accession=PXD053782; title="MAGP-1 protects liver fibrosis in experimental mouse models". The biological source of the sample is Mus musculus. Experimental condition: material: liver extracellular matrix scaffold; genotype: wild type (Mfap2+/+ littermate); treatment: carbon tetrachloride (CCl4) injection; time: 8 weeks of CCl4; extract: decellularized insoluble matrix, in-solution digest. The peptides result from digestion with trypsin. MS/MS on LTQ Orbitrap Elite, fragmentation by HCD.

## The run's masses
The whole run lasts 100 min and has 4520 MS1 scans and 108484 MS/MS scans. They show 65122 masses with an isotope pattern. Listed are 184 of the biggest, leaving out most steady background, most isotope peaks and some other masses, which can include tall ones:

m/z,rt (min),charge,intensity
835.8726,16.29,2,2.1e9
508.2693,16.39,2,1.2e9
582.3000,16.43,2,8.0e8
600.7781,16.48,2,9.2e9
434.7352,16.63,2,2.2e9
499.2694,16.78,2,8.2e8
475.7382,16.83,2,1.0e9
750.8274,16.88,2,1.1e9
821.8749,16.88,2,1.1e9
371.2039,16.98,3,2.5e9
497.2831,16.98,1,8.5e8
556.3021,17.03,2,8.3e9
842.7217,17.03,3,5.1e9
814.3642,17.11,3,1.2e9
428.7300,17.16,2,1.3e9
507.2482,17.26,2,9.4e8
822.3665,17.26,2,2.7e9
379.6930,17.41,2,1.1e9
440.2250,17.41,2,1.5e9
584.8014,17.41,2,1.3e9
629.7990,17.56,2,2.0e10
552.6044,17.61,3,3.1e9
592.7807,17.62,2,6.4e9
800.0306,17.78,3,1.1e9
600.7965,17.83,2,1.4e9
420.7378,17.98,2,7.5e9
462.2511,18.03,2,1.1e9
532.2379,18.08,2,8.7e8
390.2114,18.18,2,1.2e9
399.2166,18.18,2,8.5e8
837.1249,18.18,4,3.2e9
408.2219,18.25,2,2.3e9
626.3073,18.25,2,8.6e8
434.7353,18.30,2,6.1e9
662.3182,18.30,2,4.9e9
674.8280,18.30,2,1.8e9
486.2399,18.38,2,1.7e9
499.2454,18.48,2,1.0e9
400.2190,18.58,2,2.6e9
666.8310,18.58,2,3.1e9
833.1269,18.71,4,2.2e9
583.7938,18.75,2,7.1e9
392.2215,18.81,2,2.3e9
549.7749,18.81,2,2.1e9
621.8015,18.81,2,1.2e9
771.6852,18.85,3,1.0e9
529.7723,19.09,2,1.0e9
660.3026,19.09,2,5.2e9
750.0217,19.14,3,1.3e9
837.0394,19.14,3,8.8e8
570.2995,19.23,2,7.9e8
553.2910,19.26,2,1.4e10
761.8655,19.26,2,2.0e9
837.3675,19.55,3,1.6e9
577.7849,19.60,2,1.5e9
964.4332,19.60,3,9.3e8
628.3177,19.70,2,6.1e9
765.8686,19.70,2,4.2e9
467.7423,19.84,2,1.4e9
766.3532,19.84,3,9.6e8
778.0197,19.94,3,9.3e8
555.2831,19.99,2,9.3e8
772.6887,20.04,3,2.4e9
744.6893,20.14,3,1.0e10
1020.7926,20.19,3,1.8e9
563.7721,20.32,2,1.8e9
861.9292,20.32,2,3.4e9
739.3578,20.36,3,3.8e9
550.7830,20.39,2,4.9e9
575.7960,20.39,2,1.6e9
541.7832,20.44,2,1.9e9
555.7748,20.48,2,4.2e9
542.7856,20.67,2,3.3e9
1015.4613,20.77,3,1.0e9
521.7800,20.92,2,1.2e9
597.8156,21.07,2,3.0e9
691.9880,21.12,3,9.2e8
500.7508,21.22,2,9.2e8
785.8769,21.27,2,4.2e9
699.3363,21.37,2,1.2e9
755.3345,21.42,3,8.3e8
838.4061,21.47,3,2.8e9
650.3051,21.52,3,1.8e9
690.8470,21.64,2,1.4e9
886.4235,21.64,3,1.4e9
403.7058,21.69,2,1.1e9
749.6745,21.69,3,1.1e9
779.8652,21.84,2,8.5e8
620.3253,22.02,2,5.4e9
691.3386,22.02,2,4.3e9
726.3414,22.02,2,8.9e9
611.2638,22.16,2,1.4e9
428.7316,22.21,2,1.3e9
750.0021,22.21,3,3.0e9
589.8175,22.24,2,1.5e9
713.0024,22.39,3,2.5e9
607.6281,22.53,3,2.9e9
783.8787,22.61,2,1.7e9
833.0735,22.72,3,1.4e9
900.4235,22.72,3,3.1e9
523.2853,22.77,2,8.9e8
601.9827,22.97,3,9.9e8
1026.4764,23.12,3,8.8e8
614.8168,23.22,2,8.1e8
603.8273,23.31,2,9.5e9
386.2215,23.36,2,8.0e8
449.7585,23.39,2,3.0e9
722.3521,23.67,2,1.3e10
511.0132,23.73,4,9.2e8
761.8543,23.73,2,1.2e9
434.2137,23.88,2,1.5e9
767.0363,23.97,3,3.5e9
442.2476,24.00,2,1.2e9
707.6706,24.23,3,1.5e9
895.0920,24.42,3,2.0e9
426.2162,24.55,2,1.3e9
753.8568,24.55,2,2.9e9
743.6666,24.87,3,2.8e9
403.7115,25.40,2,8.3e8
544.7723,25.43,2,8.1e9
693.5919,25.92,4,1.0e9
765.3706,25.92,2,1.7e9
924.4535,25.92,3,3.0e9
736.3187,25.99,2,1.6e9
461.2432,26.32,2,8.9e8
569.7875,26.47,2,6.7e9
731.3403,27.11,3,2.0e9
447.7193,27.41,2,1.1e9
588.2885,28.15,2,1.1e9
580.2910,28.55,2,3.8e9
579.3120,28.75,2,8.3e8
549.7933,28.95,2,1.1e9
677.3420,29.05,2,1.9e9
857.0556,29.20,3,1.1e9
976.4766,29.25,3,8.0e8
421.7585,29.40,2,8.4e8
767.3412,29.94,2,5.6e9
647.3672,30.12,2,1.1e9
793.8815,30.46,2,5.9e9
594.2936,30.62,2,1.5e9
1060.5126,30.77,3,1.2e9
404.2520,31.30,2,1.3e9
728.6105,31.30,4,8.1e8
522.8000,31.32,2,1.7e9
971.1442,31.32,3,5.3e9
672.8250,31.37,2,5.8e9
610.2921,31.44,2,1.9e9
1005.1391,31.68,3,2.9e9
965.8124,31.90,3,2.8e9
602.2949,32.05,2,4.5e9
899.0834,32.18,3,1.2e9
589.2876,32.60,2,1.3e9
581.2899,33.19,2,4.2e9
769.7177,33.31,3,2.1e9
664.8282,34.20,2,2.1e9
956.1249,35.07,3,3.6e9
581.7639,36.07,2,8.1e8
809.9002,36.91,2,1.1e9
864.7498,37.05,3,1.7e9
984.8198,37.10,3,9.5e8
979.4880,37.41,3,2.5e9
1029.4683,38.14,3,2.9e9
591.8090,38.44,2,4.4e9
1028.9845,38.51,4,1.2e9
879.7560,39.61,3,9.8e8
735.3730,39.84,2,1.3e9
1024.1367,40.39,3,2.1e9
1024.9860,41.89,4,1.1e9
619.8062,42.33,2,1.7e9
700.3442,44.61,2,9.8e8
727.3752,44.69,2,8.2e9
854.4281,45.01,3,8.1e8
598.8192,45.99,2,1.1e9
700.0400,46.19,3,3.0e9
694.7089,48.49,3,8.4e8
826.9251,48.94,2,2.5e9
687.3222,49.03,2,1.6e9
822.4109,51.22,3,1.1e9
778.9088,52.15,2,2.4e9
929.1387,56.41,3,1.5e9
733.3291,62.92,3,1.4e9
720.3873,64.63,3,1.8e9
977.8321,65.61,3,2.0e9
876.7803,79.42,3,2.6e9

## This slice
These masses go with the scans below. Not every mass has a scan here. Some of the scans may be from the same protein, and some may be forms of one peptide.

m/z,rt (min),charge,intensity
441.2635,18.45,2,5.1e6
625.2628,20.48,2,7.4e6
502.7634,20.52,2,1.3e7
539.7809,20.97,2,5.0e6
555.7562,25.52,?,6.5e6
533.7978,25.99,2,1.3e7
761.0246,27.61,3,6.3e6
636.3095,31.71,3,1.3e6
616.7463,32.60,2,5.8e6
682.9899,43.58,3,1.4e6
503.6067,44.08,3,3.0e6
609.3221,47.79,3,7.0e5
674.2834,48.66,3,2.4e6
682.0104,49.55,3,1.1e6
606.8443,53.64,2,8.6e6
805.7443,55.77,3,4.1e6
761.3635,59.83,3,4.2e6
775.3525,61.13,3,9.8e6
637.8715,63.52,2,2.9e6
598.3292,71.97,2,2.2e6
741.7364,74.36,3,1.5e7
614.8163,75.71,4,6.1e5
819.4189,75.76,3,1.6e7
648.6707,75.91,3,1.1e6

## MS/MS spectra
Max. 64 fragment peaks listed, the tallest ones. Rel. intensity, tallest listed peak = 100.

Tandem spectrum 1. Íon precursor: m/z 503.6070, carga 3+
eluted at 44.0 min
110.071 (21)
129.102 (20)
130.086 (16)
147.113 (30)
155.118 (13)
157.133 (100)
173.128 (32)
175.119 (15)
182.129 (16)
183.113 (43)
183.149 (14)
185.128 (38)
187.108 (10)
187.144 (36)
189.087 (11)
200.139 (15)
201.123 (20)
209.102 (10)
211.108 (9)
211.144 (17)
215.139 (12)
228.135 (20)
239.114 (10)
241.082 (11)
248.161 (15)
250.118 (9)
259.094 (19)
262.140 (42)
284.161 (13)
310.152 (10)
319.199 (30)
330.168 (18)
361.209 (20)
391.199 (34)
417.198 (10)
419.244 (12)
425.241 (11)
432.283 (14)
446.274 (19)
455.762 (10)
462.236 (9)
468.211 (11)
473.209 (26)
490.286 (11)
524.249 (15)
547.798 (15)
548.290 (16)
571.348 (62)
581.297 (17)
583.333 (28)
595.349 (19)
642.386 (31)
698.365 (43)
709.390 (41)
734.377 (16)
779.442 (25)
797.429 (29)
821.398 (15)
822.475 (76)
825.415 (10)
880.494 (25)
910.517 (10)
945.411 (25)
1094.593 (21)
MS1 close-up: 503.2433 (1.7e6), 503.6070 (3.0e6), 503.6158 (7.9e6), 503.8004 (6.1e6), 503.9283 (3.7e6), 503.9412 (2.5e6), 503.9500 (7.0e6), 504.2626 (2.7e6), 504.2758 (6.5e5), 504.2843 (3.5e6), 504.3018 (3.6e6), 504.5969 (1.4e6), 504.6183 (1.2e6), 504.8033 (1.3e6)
ID: QVEELLVN[Deamidated]HTGLR
Certainty: very high
Alternative assignments: none in contention
Source protein: Multimerin-2 (Mmrn2, A6H6E2)
Explained peaks: 698.37 y6; 797.43 y7; 583.33 y5; 110.07 Imm-H; 228.14 b2; 446.27 y4; 581.30 b5-H2O; 200.14 a2; 175.12 y1; 468.21 b4-H2O; 455.76 y8 2+; 910.52 y8; 211.11 b2-NH3

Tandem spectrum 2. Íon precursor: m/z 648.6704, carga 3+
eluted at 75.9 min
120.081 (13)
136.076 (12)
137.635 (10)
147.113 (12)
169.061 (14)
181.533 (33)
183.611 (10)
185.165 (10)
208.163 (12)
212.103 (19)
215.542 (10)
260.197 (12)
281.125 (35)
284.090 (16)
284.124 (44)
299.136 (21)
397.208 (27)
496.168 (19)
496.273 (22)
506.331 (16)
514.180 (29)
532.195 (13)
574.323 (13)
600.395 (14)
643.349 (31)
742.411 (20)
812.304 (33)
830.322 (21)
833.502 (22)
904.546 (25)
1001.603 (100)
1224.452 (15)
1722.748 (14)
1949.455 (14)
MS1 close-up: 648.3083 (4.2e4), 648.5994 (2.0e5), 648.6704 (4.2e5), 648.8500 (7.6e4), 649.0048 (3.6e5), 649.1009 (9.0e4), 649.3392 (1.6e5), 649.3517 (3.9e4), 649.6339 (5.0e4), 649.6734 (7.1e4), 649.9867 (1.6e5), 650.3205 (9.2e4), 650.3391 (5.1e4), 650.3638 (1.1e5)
ID: EGDETPNSIPADIVFVIK
Certainty: high
Alternative assignments: none in contention
Source protein: DnaJ homolog subfamily B member 4 (Dnajb4, Q9D832)
Explained peaks: 1001.60 y9; 284.12 int PAD; 281.13 int PNS-H2O; 812.30 b8-H2O; 643.35 int PADIVF; 514.18 b5-H2O; 397.21 int IPAD; 904.55 y8; 496.27 int PADIV; 833.50 y7; 830.32 b8; 299.14 int PNS; 212.10 int PN; 284.09 b3-H2O; 506.33 y4; 169.06 b2-H2O; 120.08 Imm-F; 532.20 b5; 260.20 y2; 147.11 y1

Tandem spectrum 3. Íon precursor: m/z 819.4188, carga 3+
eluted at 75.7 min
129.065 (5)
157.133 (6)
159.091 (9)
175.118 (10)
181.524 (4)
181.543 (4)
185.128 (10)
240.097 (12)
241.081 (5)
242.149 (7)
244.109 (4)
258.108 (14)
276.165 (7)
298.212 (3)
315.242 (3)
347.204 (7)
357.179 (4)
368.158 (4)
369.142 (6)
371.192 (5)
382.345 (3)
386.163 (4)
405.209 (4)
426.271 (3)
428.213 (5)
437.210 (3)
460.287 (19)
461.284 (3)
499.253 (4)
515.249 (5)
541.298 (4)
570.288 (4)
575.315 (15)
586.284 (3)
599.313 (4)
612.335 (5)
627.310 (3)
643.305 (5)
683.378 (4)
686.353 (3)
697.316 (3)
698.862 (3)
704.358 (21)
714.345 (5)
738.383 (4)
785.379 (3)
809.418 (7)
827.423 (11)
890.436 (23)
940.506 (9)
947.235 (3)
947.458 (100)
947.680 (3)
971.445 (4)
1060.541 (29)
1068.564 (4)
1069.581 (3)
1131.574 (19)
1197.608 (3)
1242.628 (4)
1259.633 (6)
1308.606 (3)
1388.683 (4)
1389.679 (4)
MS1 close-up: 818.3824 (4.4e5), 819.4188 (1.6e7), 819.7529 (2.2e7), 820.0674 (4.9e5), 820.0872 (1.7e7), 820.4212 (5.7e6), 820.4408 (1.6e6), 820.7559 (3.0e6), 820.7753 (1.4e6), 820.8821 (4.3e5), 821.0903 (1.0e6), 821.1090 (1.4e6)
ID: LALQDAASGLQEQAIGWEDLATR
Certainty: very high
Alternative assignments: none in contention
Source protein: Multimerin-2 (Mmrn2, A6H6E2)
Explained peaks: 947.46 y8; 1060.54 y9; 890.44 y7; 704.36 y6; 460.29 y4; 1131.57 y10; 575.32 y5; 258.11 int QE; 240.10 int QE-H2O; 827.42 b9; 185.13 b2; 175.12 y1; 159.09 Imm-W; 940.51 b10; 242.15 int LQ; 276.17 y2; 347.20 y3; 809.42 b9-H2O; 1259.63 y11; 157.13 a2; 428.21 int ALQD; 612.34 b6; 371.19 int LQE; 1389.68 y12 isotope; 368.16 int QEQ-H2O; 541.30 b5; 683.38 b7; 1388.68 y12; 499.25 int LQEQ; 357.18 int LQD; 1068.56 b11; 386.16 int QEQ; 244.11 int GW; 298.21 b3; 437.21 y7-NH3 2+; 1197.61 b12; 426.27 b4; 686.35 y6-H2O

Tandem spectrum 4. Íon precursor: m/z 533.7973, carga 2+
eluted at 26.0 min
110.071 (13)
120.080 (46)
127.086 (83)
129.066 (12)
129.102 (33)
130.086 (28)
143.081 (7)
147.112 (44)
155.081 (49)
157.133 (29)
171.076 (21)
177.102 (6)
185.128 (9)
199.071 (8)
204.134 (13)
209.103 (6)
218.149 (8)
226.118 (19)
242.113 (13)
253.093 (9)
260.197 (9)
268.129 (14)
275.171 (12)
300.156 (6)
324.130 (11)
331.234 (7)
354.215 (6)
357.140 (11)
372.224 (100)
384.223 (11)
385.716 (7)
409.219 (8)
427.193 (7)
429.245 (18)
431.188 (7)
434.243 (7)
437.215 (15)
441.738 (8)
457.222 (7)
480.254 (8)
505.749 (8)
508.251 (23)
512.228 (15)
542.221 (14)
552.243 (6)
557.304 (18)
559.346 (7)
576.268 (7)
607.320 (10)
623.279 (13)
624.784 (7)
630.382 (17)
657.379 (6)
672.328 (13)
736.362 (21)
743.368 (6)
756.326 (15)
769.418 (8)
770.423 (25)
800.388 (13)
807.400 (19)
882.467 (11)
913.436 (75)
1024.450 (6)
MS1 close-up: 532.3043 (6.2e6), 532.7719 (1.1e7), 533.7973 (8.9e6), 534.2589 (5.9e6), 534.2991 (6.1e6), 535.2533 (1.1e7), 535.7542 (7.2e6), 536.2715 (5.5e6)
ID: ALDHAVEALK
Certainty: very high
Alternative assignments: none in contention
Source protein: Multimerin-2 (Mmrn2, A6H6E2)
Explained peaks: 147.11 y1; 129.10 y1-H2O; 157.13 a2; 130.09 y1-NH3; 508.25 b5; 736.36 b7; 807.40 b8; 630.38 y6; 437.22 b4; 110.07 Imm-H; 882.47 y8; 384.22 y7 2+; 324.13 int DHA; 607.32 b6; 185.13 b2; 260.20 y2; 409.22 a4; 441.74 y8 2+; 480.25 a5; 559.35 y5; 331.23 y3; 300.16 b3

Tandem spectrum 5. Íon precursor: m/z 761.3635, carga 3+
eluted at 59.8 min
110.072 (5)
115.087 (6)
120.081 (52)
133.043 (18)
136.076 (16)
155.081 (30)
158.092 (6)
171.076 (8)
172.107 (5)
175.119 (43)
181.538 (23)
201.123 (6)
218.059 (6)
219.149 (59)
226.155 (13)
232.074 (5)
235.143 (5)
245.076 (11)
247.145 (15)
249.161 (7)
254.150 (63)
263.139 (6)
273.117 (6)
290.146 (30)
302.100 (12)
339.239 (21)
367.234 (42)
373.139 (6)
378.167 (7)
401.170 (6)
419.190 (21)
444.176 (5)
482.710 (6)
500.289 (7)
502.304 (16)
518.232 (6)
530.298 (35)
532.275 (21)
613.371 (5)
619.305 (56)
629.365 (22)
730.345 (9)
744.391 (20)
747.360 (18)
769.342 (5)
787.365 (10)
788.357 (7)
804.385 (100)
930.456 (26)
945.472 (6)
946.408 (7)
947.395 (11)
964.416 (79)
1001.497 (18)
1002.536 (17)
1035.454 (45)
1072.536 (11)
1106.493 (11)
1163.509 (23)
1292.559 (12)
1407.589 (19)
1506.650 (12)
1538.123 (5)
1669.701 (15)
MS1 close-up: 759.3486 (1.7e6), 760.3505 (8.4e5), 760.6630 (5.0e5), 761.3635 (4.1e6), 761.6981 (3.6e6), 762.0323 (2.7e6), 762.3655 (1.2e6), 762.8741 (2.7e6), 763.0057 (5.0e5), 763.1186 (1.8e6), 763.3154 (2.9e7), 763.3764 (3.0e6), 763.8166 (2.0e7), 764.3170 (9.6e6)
ID: FVPGVIYVDEGAAC[Carbamidomethyl]GQSLEDR
Certainty: very high
Alternative assignments: none in contention
Source protein: Cytoplasmic tRNA 2-thiolation protein 2 (Ctu2, Q3U308)
Explained peaks: 804.39 y7; 964.42 y8; 254.15 int VPG; 219.15 a2; 619.31 y5; 120.08 Imm-F; 1035.45 y9; 175.12 y1; 367.23 int PGVI; 530.30 int PGVIY; 290.15 y2; 155.08 int PG; 1163.51 y11; 629.37 int PGVIYV; 532.28 y4; 419.19 y3; 1407.59 y13; 133.04 Imm-C(cam); 747.36 y6; 136.08 Imm-Y; 247.15 b2; 1669.70 y15; 1506.65 y14; 302.10 int DEG; 1292.56 y12; 1106.49 y10; 245.08 int DE; 947.40 y8-NH3; 787.37 y7-NH3; 730.35 y6-NH3; 946.41 y8-H2O; 500.29 b5; 378.17 int YVD; 273.12 y2-NH3; 373.14 int DEGA; 263.14 int YV; 518.23 y9 2+; 158.09 y1-NH3; 401.17 int VDEG; 482.71 y8 2+; 218.06 int C[Carbamidomethyl]G; 201.12 int SL; 235.14 int YV-CO; 613.37 b6; 232.07 int AC[Carbamidomethyl]

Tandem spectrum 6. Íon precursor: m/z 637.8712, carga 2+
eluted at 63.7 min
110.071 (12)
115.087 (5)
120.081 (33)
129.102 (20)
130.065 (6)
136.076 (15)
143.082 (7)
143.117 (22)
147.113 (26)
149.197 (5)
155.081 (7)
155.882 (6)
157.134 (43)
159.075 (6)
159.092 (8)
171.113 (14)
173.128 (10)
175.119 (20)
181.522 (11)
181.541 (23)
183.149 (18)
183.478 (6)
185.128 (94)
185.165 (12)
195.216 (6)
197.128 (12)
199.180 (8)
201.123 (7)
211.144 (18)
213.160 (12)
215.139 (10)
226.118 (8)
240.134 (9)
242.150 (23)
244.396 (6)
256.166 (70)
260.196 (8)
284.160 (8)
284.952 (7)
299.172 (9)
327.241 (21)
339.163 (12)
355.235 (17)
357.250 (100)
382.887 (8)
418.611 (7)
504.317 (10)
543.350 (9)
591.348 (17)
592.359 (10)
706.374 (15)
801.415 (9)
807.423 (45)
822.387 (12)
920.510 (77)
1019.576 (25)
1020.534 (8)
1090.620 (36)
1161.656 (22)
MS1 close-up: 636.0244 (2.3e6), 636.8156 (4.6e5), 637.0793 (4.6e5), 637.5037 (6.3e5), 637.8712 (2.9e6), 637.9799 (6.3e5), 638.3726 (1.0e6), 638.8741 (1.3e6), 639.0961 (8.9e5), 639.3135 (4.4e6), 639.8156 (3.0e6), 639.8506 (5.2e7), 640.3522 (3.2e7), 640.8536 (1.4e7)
ID: IAAVLTDSFPLK
Certainty: very high
Alternative assignments: none in contention
Source protein: Alpha-tocopherol transfer protein (Ttpa, Q8BWP5)
Explained peaks: 357.25 y3; 185.13 b2; 920.51 y8; 256.17 b3; 807.42 y7; 157.13 a2; 1090.62 y10; 120.08 Imm-F; 147.11 y1; 1019.58 y9; 242.15 int AAV; 143.12 int AV-CO; 1161.66 y11; 327.24 a4; 129.10 y1-H2O; 211.14 int PL; 183.15 int PL-CO; 591.35 y5; 355.24 b4; 706.37 y6; 171.11 int AV; 213.16 int VL; 185.17 int VL-CO; 197.13 int LT-H2O; 215.14 int LT; 504.32 y4; 260.20 y2; 143.08 int AA; 115.09 int AA-CO

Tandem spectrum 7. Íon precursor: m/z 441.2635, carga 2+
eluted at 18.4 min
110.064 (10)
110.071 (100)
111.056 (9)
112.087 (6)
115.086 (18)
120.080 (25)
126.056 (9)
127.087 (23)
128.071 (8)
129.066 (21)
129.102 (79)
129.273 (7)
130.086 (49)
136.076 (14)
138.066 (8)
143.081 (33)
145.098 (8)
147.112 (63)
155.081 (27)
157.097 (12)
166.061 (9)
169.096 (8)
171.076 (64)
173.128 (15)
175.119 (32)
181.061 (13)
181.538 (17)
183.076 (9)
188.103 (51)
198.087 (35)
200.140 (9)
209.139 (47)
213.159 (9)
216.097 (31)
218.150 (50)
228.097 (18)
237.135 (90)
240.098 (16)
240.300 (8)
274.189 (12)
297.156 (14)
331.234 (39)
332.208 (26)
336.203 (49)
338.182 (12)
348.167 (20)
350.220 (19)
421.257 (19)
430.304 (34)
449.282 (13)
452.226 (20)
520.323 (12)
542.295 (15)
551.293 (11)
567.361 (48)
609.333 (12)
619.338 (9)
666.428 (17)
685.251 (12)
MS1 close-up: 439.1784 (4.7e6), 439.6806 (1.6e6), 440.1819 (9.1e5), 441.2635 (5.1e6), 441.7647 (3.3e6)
ID: NTVHVLAK
Certainty: very high
Alternative assignments: none in contention
Source protein: Uricase (Uox, P25688)
Explained peaks: 110.07 Imm-H; 129.10 y1-H2O; 147.11 y1; 188.10 a2; 218.15 y2; 130.09 y1-NH3; 336.20 int VHV; 567.36 y5; 331.23 y3; 198.09 b2-H2O; 430.30 y4; 216.10 b2; 452.23 b4; 350.22 int HVL; 421.26 int HVLA; 666.43 y6; 297.16 b3-H2O; 338.18 int TVH; 551.29 b5; 200.14 y2-H2O

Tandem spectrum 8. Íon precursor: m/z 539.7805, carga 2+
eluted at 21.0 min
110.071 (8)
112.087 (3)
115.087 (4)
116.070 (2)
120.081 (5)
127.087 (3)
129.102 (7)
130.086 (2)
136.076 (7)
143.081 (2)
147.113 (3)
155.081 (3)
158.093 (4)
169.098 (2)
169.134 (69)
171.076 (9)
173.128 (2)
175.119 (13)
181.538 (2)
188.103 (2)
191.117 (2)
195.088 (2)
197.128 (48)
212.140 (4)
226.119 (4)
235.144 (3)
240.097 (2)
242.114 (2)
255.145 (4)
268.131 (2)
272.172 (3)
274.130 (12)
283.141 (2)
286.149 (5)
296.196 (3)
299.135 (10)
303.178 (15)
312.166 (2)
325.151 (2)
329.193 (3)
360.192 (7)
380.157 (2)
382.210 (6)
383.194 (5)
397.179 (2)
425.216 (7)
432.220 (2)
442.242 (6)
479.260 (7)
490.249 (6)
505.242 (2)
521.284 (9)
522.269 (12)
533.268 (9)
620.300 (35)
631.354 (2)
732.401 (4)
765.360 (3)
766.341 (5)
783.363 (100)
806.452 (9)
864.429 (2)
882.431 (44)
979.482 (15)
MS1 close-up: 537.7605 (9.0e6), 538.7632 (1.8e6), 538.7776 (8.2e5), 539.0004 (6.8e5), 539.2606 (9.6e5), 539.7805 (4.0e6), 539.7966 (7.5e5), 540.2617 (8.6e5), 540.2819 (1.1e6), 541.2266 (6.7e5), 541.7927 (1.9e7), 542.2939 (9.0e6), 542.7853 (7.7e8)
ID: VPVYSTEQR
Certainty: very high
Alternative assignments: none in contention
Source protein: Multimerin-2 (Mmrn2, A6H6E2)
Explained peaks: 783.36 y6; 169.13 a2; 197.13 b2; 882.43 y7; 620.30 y5; 303.18 y2; 979.48 y8; 175.12 y1; 533.27 y4; 360.19 int PVY; 136.08 Imm-Y; 490.25 y8 2+; 766.34 y6-NH3; 286.15 y2-NH3; 158.09 y1-NH3; 296.20 b3; 112.09 Imm-R-NH3; 864.43 y7-H2O; 432.22 y3

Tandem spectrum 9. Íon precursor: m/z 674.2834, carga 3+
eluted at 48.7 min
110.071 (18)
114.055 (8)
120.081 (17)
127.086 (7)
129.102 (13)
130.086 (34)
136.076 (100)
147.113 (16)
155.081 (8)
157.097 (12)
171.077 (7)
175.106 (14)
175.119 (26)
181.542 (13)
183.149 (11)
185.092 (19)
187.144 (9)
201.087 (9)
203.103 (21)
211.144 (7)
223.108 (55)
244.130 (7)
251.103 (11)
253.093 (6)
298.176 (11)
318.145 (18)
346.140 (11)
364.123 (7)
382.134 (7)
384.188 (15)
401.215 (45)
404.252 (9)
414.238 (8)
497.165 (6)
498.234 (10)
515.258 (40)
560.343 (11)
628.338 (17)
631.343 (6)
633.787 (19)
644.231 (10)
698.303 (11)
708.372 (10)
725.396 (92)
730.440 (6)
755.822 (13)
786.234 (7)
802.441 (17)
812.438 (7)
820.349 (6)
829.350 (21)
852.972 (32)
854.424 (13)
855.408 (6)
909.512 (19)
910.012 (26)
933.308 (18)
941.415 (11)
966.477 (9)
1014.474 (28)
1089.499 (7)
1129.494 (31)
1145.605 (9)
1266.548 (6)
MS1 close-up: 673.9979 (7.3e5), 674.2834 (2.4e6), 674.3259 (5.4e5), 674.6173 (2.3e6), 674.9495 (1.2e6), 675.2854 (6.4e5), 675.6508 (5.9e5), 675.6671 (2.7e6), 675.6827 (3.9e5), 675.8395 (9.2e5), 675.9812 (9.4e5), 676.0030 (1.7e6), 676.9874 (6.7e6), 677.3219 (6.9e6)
ID: [Acetyl]-ASYFDEHDC[Carbamidomethyl]EPLNPER
Certainty: very high
Alternative assignments: none in contention
Source protein: E3 ubiquitin-protein ligase RNF181 (Rnf181, Q9CY62)
Explained peaks: 136.08 Imm-Y; 725.40 y6; 223.11 int SY-CO; 401.22 y3; 515.26 y4; 1129.49 y9; 1014.47 y8; 175.12 y1; 829.35 y13 2+; 633.79 y10 2+; 110.07 Imm-H; 120.08 Imm-F; 628.34 y5; 384.19 y3-NH3; 755.82 y12 2+; 183.15 int PL-CO; 698.30 y11 2+; 251.10 int SY; 346.14 b3-H2O; 498.23 y4-NH3; 708.37 y6-NH3; 201.09 b2; 114.06 b1; 211.14 int PL; 364.12 int DEH-H2O; 382.13 int DEH; 497.17 int DEHD; 820.35 y13-H2O 2+; 253.09 int HD; 1266.55 y10

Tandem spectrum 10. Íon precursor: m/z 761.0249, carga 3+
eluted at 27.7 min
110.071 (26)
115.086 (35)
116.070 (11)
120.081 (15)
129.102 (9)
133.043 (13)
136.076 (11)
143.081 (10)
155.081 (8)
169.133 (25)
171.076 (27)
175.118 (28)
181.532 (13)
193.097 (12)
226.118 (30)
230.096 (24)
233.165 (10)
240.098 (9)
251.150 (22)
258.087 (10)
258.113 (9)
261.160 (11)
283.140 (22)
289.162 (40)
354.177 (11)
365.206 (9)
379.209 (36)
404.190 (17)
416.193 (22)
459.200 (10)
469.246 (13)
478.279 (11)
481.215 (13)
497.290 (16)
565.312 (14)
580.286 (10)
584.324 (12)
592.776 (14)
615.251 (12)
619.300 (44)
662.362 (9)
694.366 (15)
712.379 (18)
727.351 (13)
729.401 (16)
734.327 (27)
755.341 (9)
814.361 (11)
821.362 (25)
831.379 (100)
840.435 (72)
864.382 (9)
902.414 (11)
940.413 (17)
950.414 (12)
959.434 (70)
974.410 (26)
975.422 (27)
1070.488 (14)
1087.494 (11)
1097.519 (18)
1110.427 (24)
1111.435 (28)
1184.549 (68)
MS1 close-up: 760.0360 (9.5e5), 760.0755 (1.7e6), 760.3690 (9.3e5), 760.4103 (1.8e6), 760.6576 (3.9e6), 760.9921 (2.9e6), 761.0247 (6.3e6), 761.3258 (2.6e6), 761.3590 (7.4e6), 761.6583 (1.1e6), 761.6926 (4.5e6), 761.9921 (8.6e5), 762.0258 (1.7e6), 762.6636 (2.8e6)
ID: FLVHSQQPC[Carbamidomethyl]PQGAPDC[Carbamidomethyl]QGVR
Certainty: very high
Alternative assignments: none in contention
Source protein: Multimerin-2 (Mmrn2, A6H6E2)
Explained peaks: 831.38 y7; 840.44 b7; 959.43 y9; 1184.55 y11; 619.30 y5; 226.12 int QP; 175.12 y1; 734.33 y6; 110.07 Imm-H; 283.14 int PQG; 416.19 y7 2+; 712.38 b6; 1097.52 b9; 497.29 b4; 120.08 Imm-F; 694.37 b6-H2O; 592.78 y11 2+; 133.04 Imm-C(cam); 481.22 int HSQQ; 469.25 b8 2+; 584.32 b5; 354.18 int QQP; 902.41 y8; 261.16 b2; 814.36 y7-NH3; 1087.49 y10; 233.17 a2; 755.34 precursor-NH3 3+

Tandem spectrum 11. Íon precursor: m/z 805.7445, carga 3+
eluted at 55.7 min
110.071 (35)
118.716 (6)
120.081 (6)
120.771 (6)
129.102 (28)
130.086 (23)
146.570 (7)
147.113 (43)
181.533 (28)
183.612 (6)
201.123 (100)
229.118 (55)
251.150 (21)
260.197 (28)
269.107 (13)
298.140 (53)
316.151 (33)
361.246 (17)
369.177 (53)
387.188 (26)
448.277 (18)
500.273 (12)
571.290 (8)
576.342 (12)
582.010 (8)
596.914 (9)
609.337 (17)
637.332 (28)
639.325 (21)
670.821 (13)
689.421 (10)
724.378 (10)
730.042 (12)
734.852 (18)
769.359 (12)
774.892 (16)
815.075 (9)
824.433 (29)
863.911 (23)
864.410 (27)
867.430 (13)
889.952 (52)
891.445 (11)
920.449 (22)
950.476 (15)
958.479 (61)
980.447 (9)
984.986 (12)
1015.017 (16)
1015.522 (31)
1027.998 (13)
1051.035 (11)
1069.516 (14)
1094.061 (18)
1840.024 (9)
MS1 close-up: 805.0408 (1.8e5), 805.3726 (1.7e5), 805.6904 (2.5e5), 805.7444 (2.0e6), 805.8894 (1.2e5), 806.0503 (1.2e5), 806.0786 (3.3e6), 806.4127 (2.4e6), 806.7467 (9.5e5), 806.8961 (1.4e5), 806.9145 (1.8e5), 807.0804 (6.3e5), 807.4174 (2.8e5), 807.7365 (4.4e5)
ID: N[Deamidated]LSALHMVTSQREEELQSTLK
Certainty: very high
Alternative assignments: none in contention
Source protein: Multimerin-2 (Mmrn2, A6H6E2)
Explained peaks: 201.12 a2; 958.48 y16 2+; 229.12 b2; 369.18 b4-H2O; 298.14 b3-H2O; 889.95 y15 2+; 147.11 y1; 110.07 Imm-H; 316.15 b3; 1015.52 y17 2+ isotope; 824.43 y14 2+; 129.10 y1-H2O; 260.20 y2; 637.33 b6; 864.41 b15 2+ isotope; 387.19 b4; 863.91 b15 2+; 130.09 y1-NH3; 920.45 b16 2+; 251.15 int LH; 1094.06 y19 2+; 448.28 y4; 361.25 y3; 609.34 a6; 774.89 y13 2+; 1015.02 y17 2+; 950.48 b9-H2O; 1069.52 b19-H2O 2+; 1028.00 b18 2+; 867.43 b8; 269.11 int HM; 576.34 y5; 500.27 b5; 689.42 y6; 724.38 y12 2+

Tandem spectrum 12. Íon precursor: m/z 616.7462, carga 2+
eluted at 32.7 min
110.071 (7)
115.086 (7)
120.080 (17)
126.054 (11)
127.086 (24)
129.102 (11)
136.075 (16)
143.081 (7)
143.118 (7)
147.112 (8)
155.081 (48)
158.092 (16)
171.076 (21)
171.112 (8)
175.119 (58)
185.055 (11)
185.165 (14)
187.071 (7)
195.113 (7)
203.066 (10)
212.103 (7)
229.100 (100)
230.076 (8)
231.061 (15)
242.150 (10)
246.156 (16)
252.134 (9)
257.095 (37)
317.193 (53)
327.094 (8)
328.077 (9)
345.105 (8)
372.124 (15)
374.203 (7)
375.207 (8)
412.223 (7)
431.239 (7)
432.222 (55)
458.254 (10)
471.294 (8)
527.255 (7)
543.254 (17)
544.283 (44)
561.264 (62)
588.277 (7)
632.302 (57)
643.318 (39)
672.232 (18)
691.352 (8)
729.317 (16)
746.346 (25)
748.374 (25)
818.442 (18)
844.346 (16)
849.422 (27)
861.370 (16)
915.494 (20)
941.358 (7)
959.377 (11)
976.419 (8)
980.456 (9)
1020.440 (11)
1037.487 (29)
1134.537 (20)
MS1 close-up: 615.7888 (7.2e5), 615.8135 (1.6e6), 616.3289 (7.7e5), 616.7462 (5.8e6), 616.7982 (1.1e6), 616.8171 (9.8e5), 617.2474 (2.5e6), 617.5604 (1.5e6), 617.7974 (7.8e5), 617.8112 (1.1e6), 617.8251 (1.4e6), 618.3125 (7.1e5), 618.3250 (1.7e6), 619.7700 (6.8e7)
ID: C[Pyro-carbamidomethyl]LDDNAEDAAR
Certainty: moderate
Alternative assignments: none in contention
Source protein: Cytochrome c oxidase assembly factor 6 homolog (Coa6, Q8BGD8), if the peptide is right
Explained peaks: 229.10 a2; 561.26 y5; 175.12 y1; 632.30 y6; 432.22 y4; 317.19 y3; 257.10 b2; 746.35 y7; 672.23 b6; 543.25 y5-H2O; 158.09 y1-NH3; 729.32 y7-NH3; 844.35 y8-NH3; 246.16 y2; 861.37 y8; 372.12 b3; 231.06 int DD; 959.38 y9-NH3; 203.07 int DD-CO; 345.11 int DDN; 230.08 int DN; 187.07 int DA; 143.08 int AA; 115.09 int AA-CO

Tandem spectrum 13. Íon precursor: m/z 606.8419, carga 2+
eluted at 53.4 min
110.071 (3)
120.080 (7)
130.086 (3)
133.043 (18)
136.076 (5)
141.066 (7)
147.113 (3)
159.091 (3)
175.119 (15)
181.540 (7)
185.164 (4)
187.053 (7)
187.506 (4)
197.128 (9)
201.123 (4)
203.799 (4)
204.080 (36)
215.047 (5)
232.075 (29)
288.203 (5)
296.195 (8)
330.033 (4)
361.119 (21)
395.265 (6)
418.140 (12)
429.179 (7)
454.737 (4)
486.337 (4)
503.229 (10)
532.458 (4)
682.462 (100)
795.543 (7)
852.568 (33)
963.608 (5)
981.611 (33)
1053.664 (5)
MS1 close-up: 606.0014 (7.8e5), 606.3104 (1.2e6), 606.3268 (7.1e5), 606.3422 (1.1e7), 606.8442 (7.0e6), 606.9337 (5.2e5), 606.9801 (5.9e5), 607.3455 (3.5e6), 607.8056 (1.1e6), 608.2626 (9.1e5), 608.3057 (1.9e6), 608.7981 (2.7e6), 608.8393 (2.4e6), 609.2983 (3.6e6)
ID: C[Carbamidomethyl]AEGLPVVVIR
Certainty: very high
Alternative assignments: none in contention
Source protein: Cytoplasmic tRNA 2-thiolation protein 2 (Ctu2, Q3U308)
Explained peaks: 682.46 y6; 204.08 a2; 981.61 y9; 852.57 y8; 232.08 b2; 361.12 b3; 133.04 a1; 175.12 y1; 418.14 b4; 197.13 int PV; 296.20 int PVV; 795.54 y7; 395.27 int PVVV; 963.61 y9-H2O; 288.20 y2; 486.34 y4

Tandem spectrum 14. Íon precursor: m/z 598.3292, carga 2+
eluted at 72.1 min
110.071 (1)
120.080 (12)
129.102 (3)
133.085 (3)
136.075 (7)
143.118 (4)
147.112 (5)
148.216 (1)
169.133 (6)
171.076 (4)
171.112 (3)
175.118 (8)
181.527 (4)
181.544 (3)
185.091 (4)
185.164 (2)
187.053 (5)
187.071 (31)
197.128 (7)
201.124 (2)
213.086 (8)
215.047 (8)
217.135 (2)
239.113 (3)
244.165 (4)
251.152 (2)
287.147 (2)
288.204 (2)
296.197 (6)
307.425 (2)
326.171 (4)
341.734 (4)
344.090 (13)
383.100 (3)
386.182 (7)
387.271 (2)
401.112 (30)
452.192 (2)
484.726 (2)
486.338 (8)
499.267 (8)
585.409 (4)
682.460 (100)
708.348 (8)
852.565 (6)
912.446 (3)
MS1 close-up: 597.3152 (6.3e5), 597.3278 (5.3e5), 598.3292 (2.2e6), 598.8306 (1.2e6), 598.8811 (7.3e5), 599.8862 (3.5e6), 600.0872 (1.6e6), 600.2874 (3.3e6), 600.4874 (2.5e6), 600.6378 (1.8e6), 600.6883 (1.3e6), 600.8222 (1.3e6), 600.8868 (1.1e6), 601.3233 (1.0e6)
Relative to scan 13, this peptide measures about 17.03 Da lighter. The peaks in common include that scan's y1, y2, y4, y6 and y8. Shifted by that mass: scan 13's b2 to 215.05, b3 to 344.09, b4 to 401.11.
ID: C[Pyro-carbamidomethyl]AEGLPVVVIR
Certainty: moderate
Alternative assignments: none in contention
Source protein: Cytoplasmic tRNA 2-thiolation protein 2 (Ctu2, Q3U308), if the peptide is right
Explained peaks: 682.46 y6; 187.07 int EG; 401.11 b4; 344.09 b3; 175.12 y1; 486.34 y4; 215.05 b2; 197.13 int PV; 169.13 int PV-CO; 852.57 y8; 296.20 int PVV; 187.05 a2; 341.73 y6 2+; 143.12 int GL-CO; 585.41 y5; 383.10 b4-H2O; 171.11 int GL; 288.20 y2; 387.27 y3

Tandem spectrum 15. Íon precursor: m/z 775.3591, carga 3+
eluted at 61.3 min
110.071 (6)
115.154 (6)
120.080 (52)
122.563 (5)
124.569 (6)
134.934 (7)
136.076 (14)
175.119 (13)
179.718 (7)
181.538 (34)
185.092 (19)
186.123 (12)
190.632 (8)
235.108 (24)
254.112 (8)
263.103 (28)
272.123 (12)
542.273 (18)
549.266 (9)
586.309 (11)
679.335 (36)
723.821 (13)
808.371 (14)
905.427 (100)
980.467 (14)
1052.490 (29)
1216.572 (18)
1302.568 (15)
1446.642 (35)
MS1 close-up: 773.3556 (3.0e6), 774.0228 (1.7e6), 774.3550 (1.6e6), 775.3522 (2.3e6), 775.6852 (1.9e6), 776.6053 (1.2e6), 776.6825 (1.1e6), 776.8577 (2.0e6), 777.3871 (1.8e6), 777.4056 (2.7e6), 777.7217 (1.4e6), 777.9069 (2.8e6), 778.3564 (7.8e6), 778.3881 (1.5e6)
ID: FN[Deamidated]TTSINVGSSYFPEHGYFR
Certainty: high
Alternative assignments: none in contention
Source protein: Multimerin-2 (Mmrn2, A6H6E2)
Explained peaks: 905.43 y7; 120.08 Imm-F; 679.34 y5; 1446.64 y12; 1052.49 y8; 263.10 b2; 235.11 a2; 542.27 y4; 1302.57 y10; 808.37 y6; 136.08 Imm-Y; 175.12 y1; 723.82 y12 2+; 110.07 Imm-H

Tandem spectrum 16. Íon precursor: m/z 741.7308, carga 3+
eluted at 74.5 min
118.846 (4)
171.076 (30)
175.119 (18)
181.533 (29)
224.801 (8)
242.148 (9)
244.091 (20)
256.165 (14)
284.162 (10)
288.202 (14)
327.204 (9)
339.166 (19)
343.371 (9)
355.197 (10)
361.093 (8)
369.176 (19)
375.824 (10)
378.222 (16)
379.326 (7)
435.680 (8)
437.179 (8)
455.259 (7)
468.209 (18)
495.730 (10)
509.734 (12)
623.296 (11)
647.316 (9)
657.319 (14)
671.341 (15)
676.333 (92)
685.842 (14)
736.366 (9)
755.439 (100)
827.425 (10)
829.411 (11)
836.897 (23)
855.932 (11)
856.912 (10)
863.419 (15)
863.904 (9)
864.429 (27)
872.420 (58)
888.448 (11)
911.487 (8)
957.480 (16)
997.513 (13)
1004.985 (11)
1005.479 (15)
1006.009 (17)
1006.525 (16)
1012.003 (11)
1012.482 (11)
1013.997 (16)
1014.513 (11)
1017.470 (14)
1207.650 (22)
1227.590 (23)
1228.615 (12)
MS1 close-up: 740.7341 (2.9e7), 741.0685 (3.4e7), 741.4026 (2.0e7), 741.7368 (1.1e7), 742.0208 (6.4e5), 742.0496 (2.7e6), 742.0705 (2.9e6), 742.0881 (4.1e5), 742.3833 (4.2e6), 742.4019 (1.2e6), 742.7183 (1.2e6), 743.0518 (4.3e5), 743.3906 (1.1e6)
ID: [Gln->pyro-Glu]-QLNELPDHSPLLQPGLAELR
Certainty: high
Alternative assignments: none in contention
Source protein: Alpha-tocopherol transfer protein (Ttpa, Q8BWP5)
Explained peaks: 755.44 y7; 1227.59 b11; 339.17 b3; 468.21 b4; 175.12 y1; 378.22 y7 2+; 288.20 y2; 1017.47 b9; 647.32 int PDHSPL; 242.15 int GLA; 437.18 int PDHS

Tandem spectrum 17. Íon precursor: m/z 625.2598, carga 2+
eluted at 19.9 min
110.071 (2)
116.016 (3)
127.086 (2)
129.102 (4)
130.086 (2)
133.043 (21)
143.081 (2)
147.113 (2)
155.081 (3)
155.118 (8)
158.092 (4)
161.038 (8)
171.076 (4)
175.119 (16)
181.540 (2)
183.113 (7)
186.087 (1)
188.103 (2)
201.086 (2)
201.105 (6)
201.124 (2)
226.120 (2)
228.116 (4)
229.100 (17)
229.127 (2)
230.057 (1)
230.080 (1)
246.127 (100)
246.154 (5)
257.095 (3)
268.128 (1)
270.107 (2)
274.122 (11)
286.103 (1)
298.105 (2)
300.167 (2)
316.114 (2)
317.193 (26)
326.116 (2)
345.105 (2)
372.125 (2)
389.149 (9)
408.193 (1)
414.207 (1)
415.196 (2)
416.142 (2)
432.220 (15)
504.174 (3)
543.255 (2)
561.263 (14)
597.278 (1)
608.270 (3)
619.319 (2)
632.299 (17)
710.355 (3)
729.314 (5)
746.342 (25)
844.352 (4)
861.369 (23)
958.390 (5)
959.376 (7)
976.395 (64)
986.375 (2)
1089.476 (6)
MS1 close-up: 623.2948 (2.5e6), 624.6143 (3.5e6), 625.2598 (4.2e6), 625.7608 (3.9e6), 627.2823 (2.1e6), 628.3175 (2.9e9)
ID: C[Carbamidomethyl]LDDNAEDAAR
Certainty: very high
Alternative assignments: none in contention
Source protein: Cytochrome c oxidase assembly factor 6 homolog (Coa6, Q8BGD8)
Explained peaks: 246.13 a2; 976.40 y9; 317.19 y3; 746.34 y7; 861.37 y8; 133.04 a1; 632.30 y6; 175.12 y1; 432.22 y4; 561.26 y5; 274.12 b2; 389.15 b3; 959.38 y9-NH3; 1089.48 y10; 729.31 y7-NH3; 958.39 y9-H2O; 246.15 y2; 158.09 y1-NH3; 504.17 b4; 143.08 int AA; 229.13 y2-NH3; 300.17 y3-NH3; 345.11 int DDN; 415.20 y4-NH3; 316.11 int AED; 416.14 int DDNA; 201.09 int AE; 298.11 int AED-H2O; 543.26 y5-H2O; 414.21 y4-H2O; 186.09 int NA

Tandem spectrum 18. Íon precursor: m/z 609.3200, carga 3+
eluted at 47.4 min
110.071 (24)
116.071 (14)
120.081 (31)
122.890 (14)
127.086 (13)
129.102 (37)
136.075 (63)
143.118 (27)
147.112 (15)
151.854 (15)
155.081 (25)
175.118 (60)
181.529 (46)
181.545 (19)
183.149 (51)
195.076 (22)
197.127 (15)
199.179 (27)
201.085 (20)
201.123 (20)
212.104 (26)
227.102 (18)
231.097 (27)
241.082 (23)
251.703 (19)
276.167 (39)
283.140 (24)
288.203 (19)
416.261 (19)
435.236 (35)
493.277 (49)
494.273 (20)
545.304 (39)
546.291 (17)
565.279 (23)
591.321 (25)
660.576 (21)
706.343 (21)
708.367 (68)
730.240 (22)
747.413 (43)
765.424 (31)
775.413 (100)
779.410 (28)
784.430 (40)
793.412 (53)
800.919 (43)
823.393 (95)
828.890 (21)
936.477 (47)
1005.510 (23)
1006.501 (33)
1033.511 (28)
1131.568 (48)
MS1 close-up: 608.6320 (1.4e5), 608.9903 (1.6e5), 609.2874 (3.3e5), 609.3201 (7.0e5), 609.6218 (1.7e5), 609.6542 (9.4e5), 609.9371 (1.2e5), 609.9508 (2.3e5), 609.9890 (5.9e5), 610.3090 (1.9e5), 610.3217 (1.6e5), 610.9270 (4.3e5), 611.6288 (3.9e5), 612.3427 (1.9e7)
ID: EEAPRPLPLDYEQIR
Certainty: very high
Alternative assignments: none in contention
Source protein: Multimerin-2 (Mmrn2, A6H6E2)
Explained peaks: 775.41 b7-H2O; 823.39 y6; 708.37 y5; 136.08 Imm-Y; 175.12 y1; 793.41 b7; 493.28 b9-H2O 2+; 936.48 y7; 784.43 y13 2+; 545.30 y4; 765.42 a7; 231.10 a2; 283.14 b5-H2O 2+; 241.08 b2-H2O; 201.09 int EA; 416.26 y3; 288.20 y2

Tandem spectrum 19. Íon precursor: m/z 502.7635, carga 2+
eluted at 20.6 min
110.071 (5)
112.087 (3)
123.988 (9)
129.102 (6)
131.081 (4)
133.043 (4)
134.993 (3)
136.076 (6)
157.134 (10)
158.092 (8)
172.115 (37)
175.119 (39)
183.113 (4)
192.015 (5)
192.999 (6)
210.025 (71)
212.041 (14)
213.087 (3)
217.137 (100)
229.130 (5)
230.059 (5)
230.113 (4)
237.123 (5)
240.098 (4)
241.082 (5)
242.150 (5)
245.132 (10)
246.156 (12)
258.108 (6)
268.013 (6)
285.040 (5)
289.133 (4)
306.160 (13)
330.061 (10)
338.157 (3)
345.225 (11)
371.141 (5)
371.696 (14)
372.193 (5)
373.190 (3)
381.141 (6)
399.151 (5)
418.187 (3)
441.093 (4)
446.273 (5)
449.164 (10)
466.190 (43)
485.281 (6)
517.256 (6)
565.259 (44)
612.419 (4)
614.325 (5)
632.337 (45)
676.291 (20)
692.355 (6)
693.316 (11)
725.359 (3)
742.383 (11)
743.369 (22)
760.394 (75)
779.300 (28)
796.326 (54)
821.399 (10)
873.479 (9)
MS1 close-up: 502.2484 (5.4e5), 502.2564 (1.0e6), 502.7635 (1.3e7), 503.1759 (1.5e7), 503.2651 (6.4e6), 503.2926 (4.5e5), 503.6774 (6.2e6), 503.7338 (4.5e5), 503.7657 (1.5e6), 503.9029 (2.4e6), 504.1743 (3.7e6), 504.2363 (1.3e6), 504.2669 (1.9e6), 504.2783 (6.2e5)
ID: MIQEGTVAR
Certainty: very high
Alternative assignments: none in contention
Source protein: Multimerin-2 (Mmrn2, A6H6E2)
Explained peaks: 217.14 a2; 760.39 y7; 632.34 y6; 175.12 y1; 743.37 y7-NH3; 371.70 y7-H2O 2+; 246.16 y2; 742.38 y7-H2O; 345.23 y3; 245.13 b2; 873.48 y8; 158.09 y1-NH3; 258.11 int QE; 485.28 y5-H2O; 229.13 y2-NH3; 614.33 y6-H2O; 446.27 y4; 242.15 int IQ; 240.10 int QE-H2O; 230.11 int QE-CO; 373.19 b3; 112.09 Imm-R-NH3

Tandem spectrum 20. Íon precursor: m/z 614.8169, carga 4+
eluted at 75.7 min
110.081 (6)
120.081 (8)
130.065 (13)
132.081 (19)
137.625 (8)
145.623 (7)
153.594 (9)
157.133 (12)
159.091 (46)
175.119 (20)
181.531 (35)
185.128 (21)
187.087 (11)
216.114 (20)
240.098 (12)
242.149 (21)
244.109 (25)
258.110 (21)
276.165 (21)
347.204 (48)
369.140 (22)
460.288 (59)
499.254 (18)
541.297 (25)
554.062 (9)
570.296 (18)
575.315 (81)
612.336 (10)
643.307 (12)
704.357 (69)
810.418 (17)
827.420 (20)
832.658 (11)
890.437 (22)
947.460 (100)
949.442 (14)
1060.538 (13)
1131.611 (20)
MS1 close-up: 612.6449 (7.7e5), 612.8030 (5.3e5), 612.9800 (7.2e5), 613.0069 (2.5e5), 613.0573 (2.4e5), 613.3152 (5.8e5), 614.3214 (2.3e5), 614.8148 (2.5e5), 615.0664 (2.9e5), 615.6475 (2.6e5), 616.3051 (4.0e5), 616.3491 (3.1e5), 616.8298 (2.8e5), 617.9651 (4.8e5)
Same neutral mass as scan 3, at another charge and at about the same time. The peaks in common include scan 3's y2, y3, y4, y5, y6, y7, y8 and y9.
ID: LALQDAASGLQEQAIGWEDLATR
Certainty: very high
Alternative assignments: none in contention
Source protein: Multimerin-2 (Mmrn2, A6H6E2)
Explained peaks: 947.46 y8; 575.32 y5; 704.36 y6; 460.29 y4; 347.20 y3; 159.09 Imm-W; 541.30 b5; 244.11 int GW; 890.44 y7; 242.15 int LQ; 185.13 b2; 276.17 y2; 258.11 int QE; 827.42 b9; 175.12 y1; 216.11 int GW-CO; 499.25 int LQEQ; 1060.54 y9; 157.13 a2; 240.10 int QE-H2O; 612.34 b6

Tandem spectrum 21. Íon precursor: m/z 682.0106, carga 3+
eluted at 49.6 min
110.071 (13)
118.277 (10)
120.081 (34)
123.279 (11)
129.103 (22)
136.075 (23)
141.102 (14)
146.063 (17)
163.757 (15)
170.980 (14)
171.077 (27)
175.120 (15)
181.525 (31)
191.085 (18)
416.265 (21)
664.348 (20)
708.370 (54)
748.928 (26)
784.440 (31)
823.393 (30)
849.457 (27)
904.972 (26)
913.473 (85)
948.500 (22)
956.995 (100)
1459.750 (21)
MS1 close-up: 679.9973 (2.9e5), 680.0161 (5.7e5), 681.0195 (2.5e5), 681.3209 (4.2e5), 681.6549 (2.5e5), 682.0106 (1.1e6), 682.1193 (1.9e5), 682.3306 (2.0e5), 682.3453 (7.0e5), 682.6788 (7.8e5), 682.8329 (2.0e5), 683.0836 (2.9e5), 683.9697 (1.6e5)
Compared with scan 18, this peptide measures about 218.07 Da heavier. Shared peaks include scan 18's y1, y3, y5, y6 and y13 2+.
ID: MSEEAPRPLPLDYEQIR
Certainty: very high
Alternative assignments: none in contention
Source protein: Multimerin-2 (Mmrn2, A6H6E2)
Explained peaks: 957.00 y16 2+; 913.47 y15 2+; 708.37 y5; 784.44 y13 2+; 823.39 y6; 904.97 y15-NH3 2+; 748.93 y12 2+; 136.08 Imm-Y; 416.27 y3; 191.09 a2; 175.12 y1

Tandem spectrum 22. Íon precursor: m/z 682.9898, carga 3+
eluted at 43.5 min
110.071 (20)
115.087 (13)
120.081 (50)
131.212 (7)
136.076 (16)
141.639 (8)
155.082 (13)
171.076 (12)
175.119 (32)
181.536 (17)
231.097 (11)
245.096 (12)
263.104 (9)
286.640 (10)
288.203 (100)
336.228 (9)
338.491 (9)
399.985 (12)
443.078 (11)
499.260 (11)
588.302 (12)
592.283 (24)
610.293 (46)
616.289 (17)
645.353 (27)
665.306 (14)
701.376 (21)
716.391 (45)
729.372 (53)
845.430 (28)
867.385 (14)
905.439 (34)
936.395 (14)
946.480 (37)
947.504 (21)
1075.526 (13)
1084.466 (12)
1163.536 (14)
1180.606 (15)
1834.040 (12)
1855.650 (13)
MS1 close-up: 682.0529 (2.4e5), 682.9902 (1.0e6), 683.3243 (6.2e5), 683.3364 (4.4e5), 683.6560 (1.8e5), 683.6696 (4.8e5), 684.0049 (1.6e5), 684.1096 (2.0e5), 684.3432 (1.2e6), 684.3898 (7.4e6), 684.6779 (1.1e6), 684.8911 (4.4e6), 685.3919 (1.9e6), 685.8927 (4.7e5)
ID: GSIHSQPC[Carbamidomethyl]SFTEAEIDIR
Certainty: high
Alternative assignments: none in contention
Source protein: Protein MON2 homolog (Mon2, Q80TL7)
Explained peaks: 288.20 y2; 120.08 Imm-F; 610.29 b6; 716.39 y6; 946.48 y8; 175.12 y1; 845.43 y7; 645.35 y5; 592.28 b6-H2O; 110.07 Imm-H; 867.39 b8; 936.40 b9-H2O; 1075.53 y9-H2O; 231.10 int TE

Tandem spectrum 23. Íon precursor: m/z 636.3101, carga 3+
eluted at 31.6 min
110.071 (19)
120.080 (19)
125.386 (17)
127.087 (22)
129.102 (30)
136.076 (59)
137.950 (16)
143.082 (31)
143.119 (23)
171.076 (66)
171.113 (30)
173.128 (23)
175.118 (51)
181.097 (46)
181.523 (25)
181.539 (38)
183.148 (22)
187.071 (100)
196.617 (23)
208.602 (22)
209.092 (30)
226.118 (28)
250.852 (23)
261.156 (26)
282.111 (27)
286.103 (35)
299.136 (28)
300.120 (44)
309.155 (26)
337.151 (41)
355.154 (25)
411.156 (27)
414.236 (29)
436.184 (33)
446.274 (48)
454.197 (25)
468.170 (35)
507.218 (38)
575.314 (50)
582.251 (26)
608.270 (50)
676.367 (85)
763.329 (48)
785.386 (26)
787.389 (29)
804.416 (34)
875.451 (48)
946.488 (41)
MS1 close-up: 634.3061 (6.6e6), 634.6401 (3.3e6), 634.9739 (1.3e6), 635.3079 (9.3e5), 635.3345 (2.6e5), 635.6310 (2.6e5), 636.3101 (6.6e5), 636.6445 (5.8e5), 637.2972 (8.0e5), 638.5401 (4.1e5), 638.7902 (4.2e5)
ID: EPSGTAGYPTAAQTEALSR
Certainty: high
Alternative assignments: none in contention
Source protein: Cytoplasmic tRNA 2-thiolation protein 2 (Ctu2, Q3U308)
Explained peaks: 676.37 y6; 136.08 Imm-Y; 175.12 y1; 575.31 y5; 763.33 b8; 446.27 y4; 875.45 y8; 946.49 y9; 804.42 y7; 209.09 b2-H2O; 787.39 y7-NH3; 582.25 b7-H2O; 454.20 b5-H2O

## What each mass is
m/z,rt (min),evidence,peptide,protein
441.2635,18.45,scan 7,NTVHVLAK,Uox
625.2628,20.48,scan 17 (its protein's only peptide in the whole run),C[Carbamidomethyl]LDDNAEDAAR,Coa6 (rests on one peptide)
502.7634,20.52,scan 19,MIQEGTVAR,Mmrn2
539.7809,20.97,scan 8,VPVYSTEQR,Mmrn2
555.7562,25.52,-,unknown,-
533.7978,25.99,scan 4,ALDHAVEALK,Mmrn2
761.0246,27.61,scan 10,FLVHSQQPC[Carbamidomethyl]PQGAPDC[Carbamidomethyl]QGVR,Mmrn2
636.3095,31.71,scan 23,EPSGTAGYPTAAQTEALSR,Ctu2
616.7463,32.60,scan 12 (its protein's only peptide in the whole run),C[Pyro-carbamidomethyl]LDDNAEDAAR (uncertain),"Coa6, if the peptide is right (rests on one peptide)"
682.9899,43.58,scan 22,GSIHSQPC[Carbamidomethyl]SFTEAEIDIR,Mon2
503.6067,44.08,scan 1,QVEELLVN[Deamidated]HTGLR,Mmrn2
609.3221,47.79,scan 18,EEAPRPLPLDYEQIR,Mmrn2
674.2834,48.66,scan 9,[Acetyl]-ASYFDEHDC[Carbamidomethyl]EPLNPER,Rnf181
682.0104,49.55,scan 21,MSEEAPRPLPLDYEQIR,Mmrn2
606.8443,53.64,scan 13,C[Carbamidomethyl]AEGLPVVVIR,Ctu2
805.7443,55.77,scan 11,N[Deamidated]LSALHMVTSQREEELQSTLK,Mmrn2
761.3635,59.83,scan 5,FVPGVIYVDEGAAC[Carbamidomethyl]GQSLEDR,Ctu2
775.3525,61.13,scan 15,FN[Deamidated]TTSINVGSSYFPEHGYFR,Mmrn2
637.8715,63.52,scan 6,IAAVLTDSFPLK,Ttpa
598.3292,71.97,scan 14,C[Pyro-carbamidomethyl]AEGLPVVVIR (uncertain),"Ctu2, if the peptide is right"
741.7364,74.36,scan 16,[Gln->pyro-Glu]-QLNELPDHSPLLQPGLAELR,Ttpa
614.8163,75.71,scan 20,LALQDAASGLQEQAIGWEDLATR,Mmrn2
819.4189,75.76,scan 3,LALQDAASGLQEQAIGWEDLATR,Mmrn2
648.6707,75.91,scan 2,EGDETPNSIPADIVFVIK,Dnajb4

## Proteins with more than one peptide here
- Scans 1, 3, 4, 8, 10, 11, 15, 18, 19, 20 and 21: 10 peptides of Multimerin-2 (Mmrn2, A6H6E2). These scans cover residues 77-96, 275-283, 379-399, 432-444, 570-579, 622-661, 838-857 and 889-897 of its 943 residues.
- Scans 5, 13 and 23: 3 peptides of Cytoplasmic tRNA 2-thiolation protein 2 (Ctu2, Q3U308). These scans cover residues 31-41, 106-126 and 215-233 of its 514 residues. Scan 14 may belong here too.
- Scans 6 and 16: 2 peptides of Alpha-tocopherol transfer protein (Ttpa, Q8BWP5). These scans cover residues 13-32 and 179-190 of its 278 residues.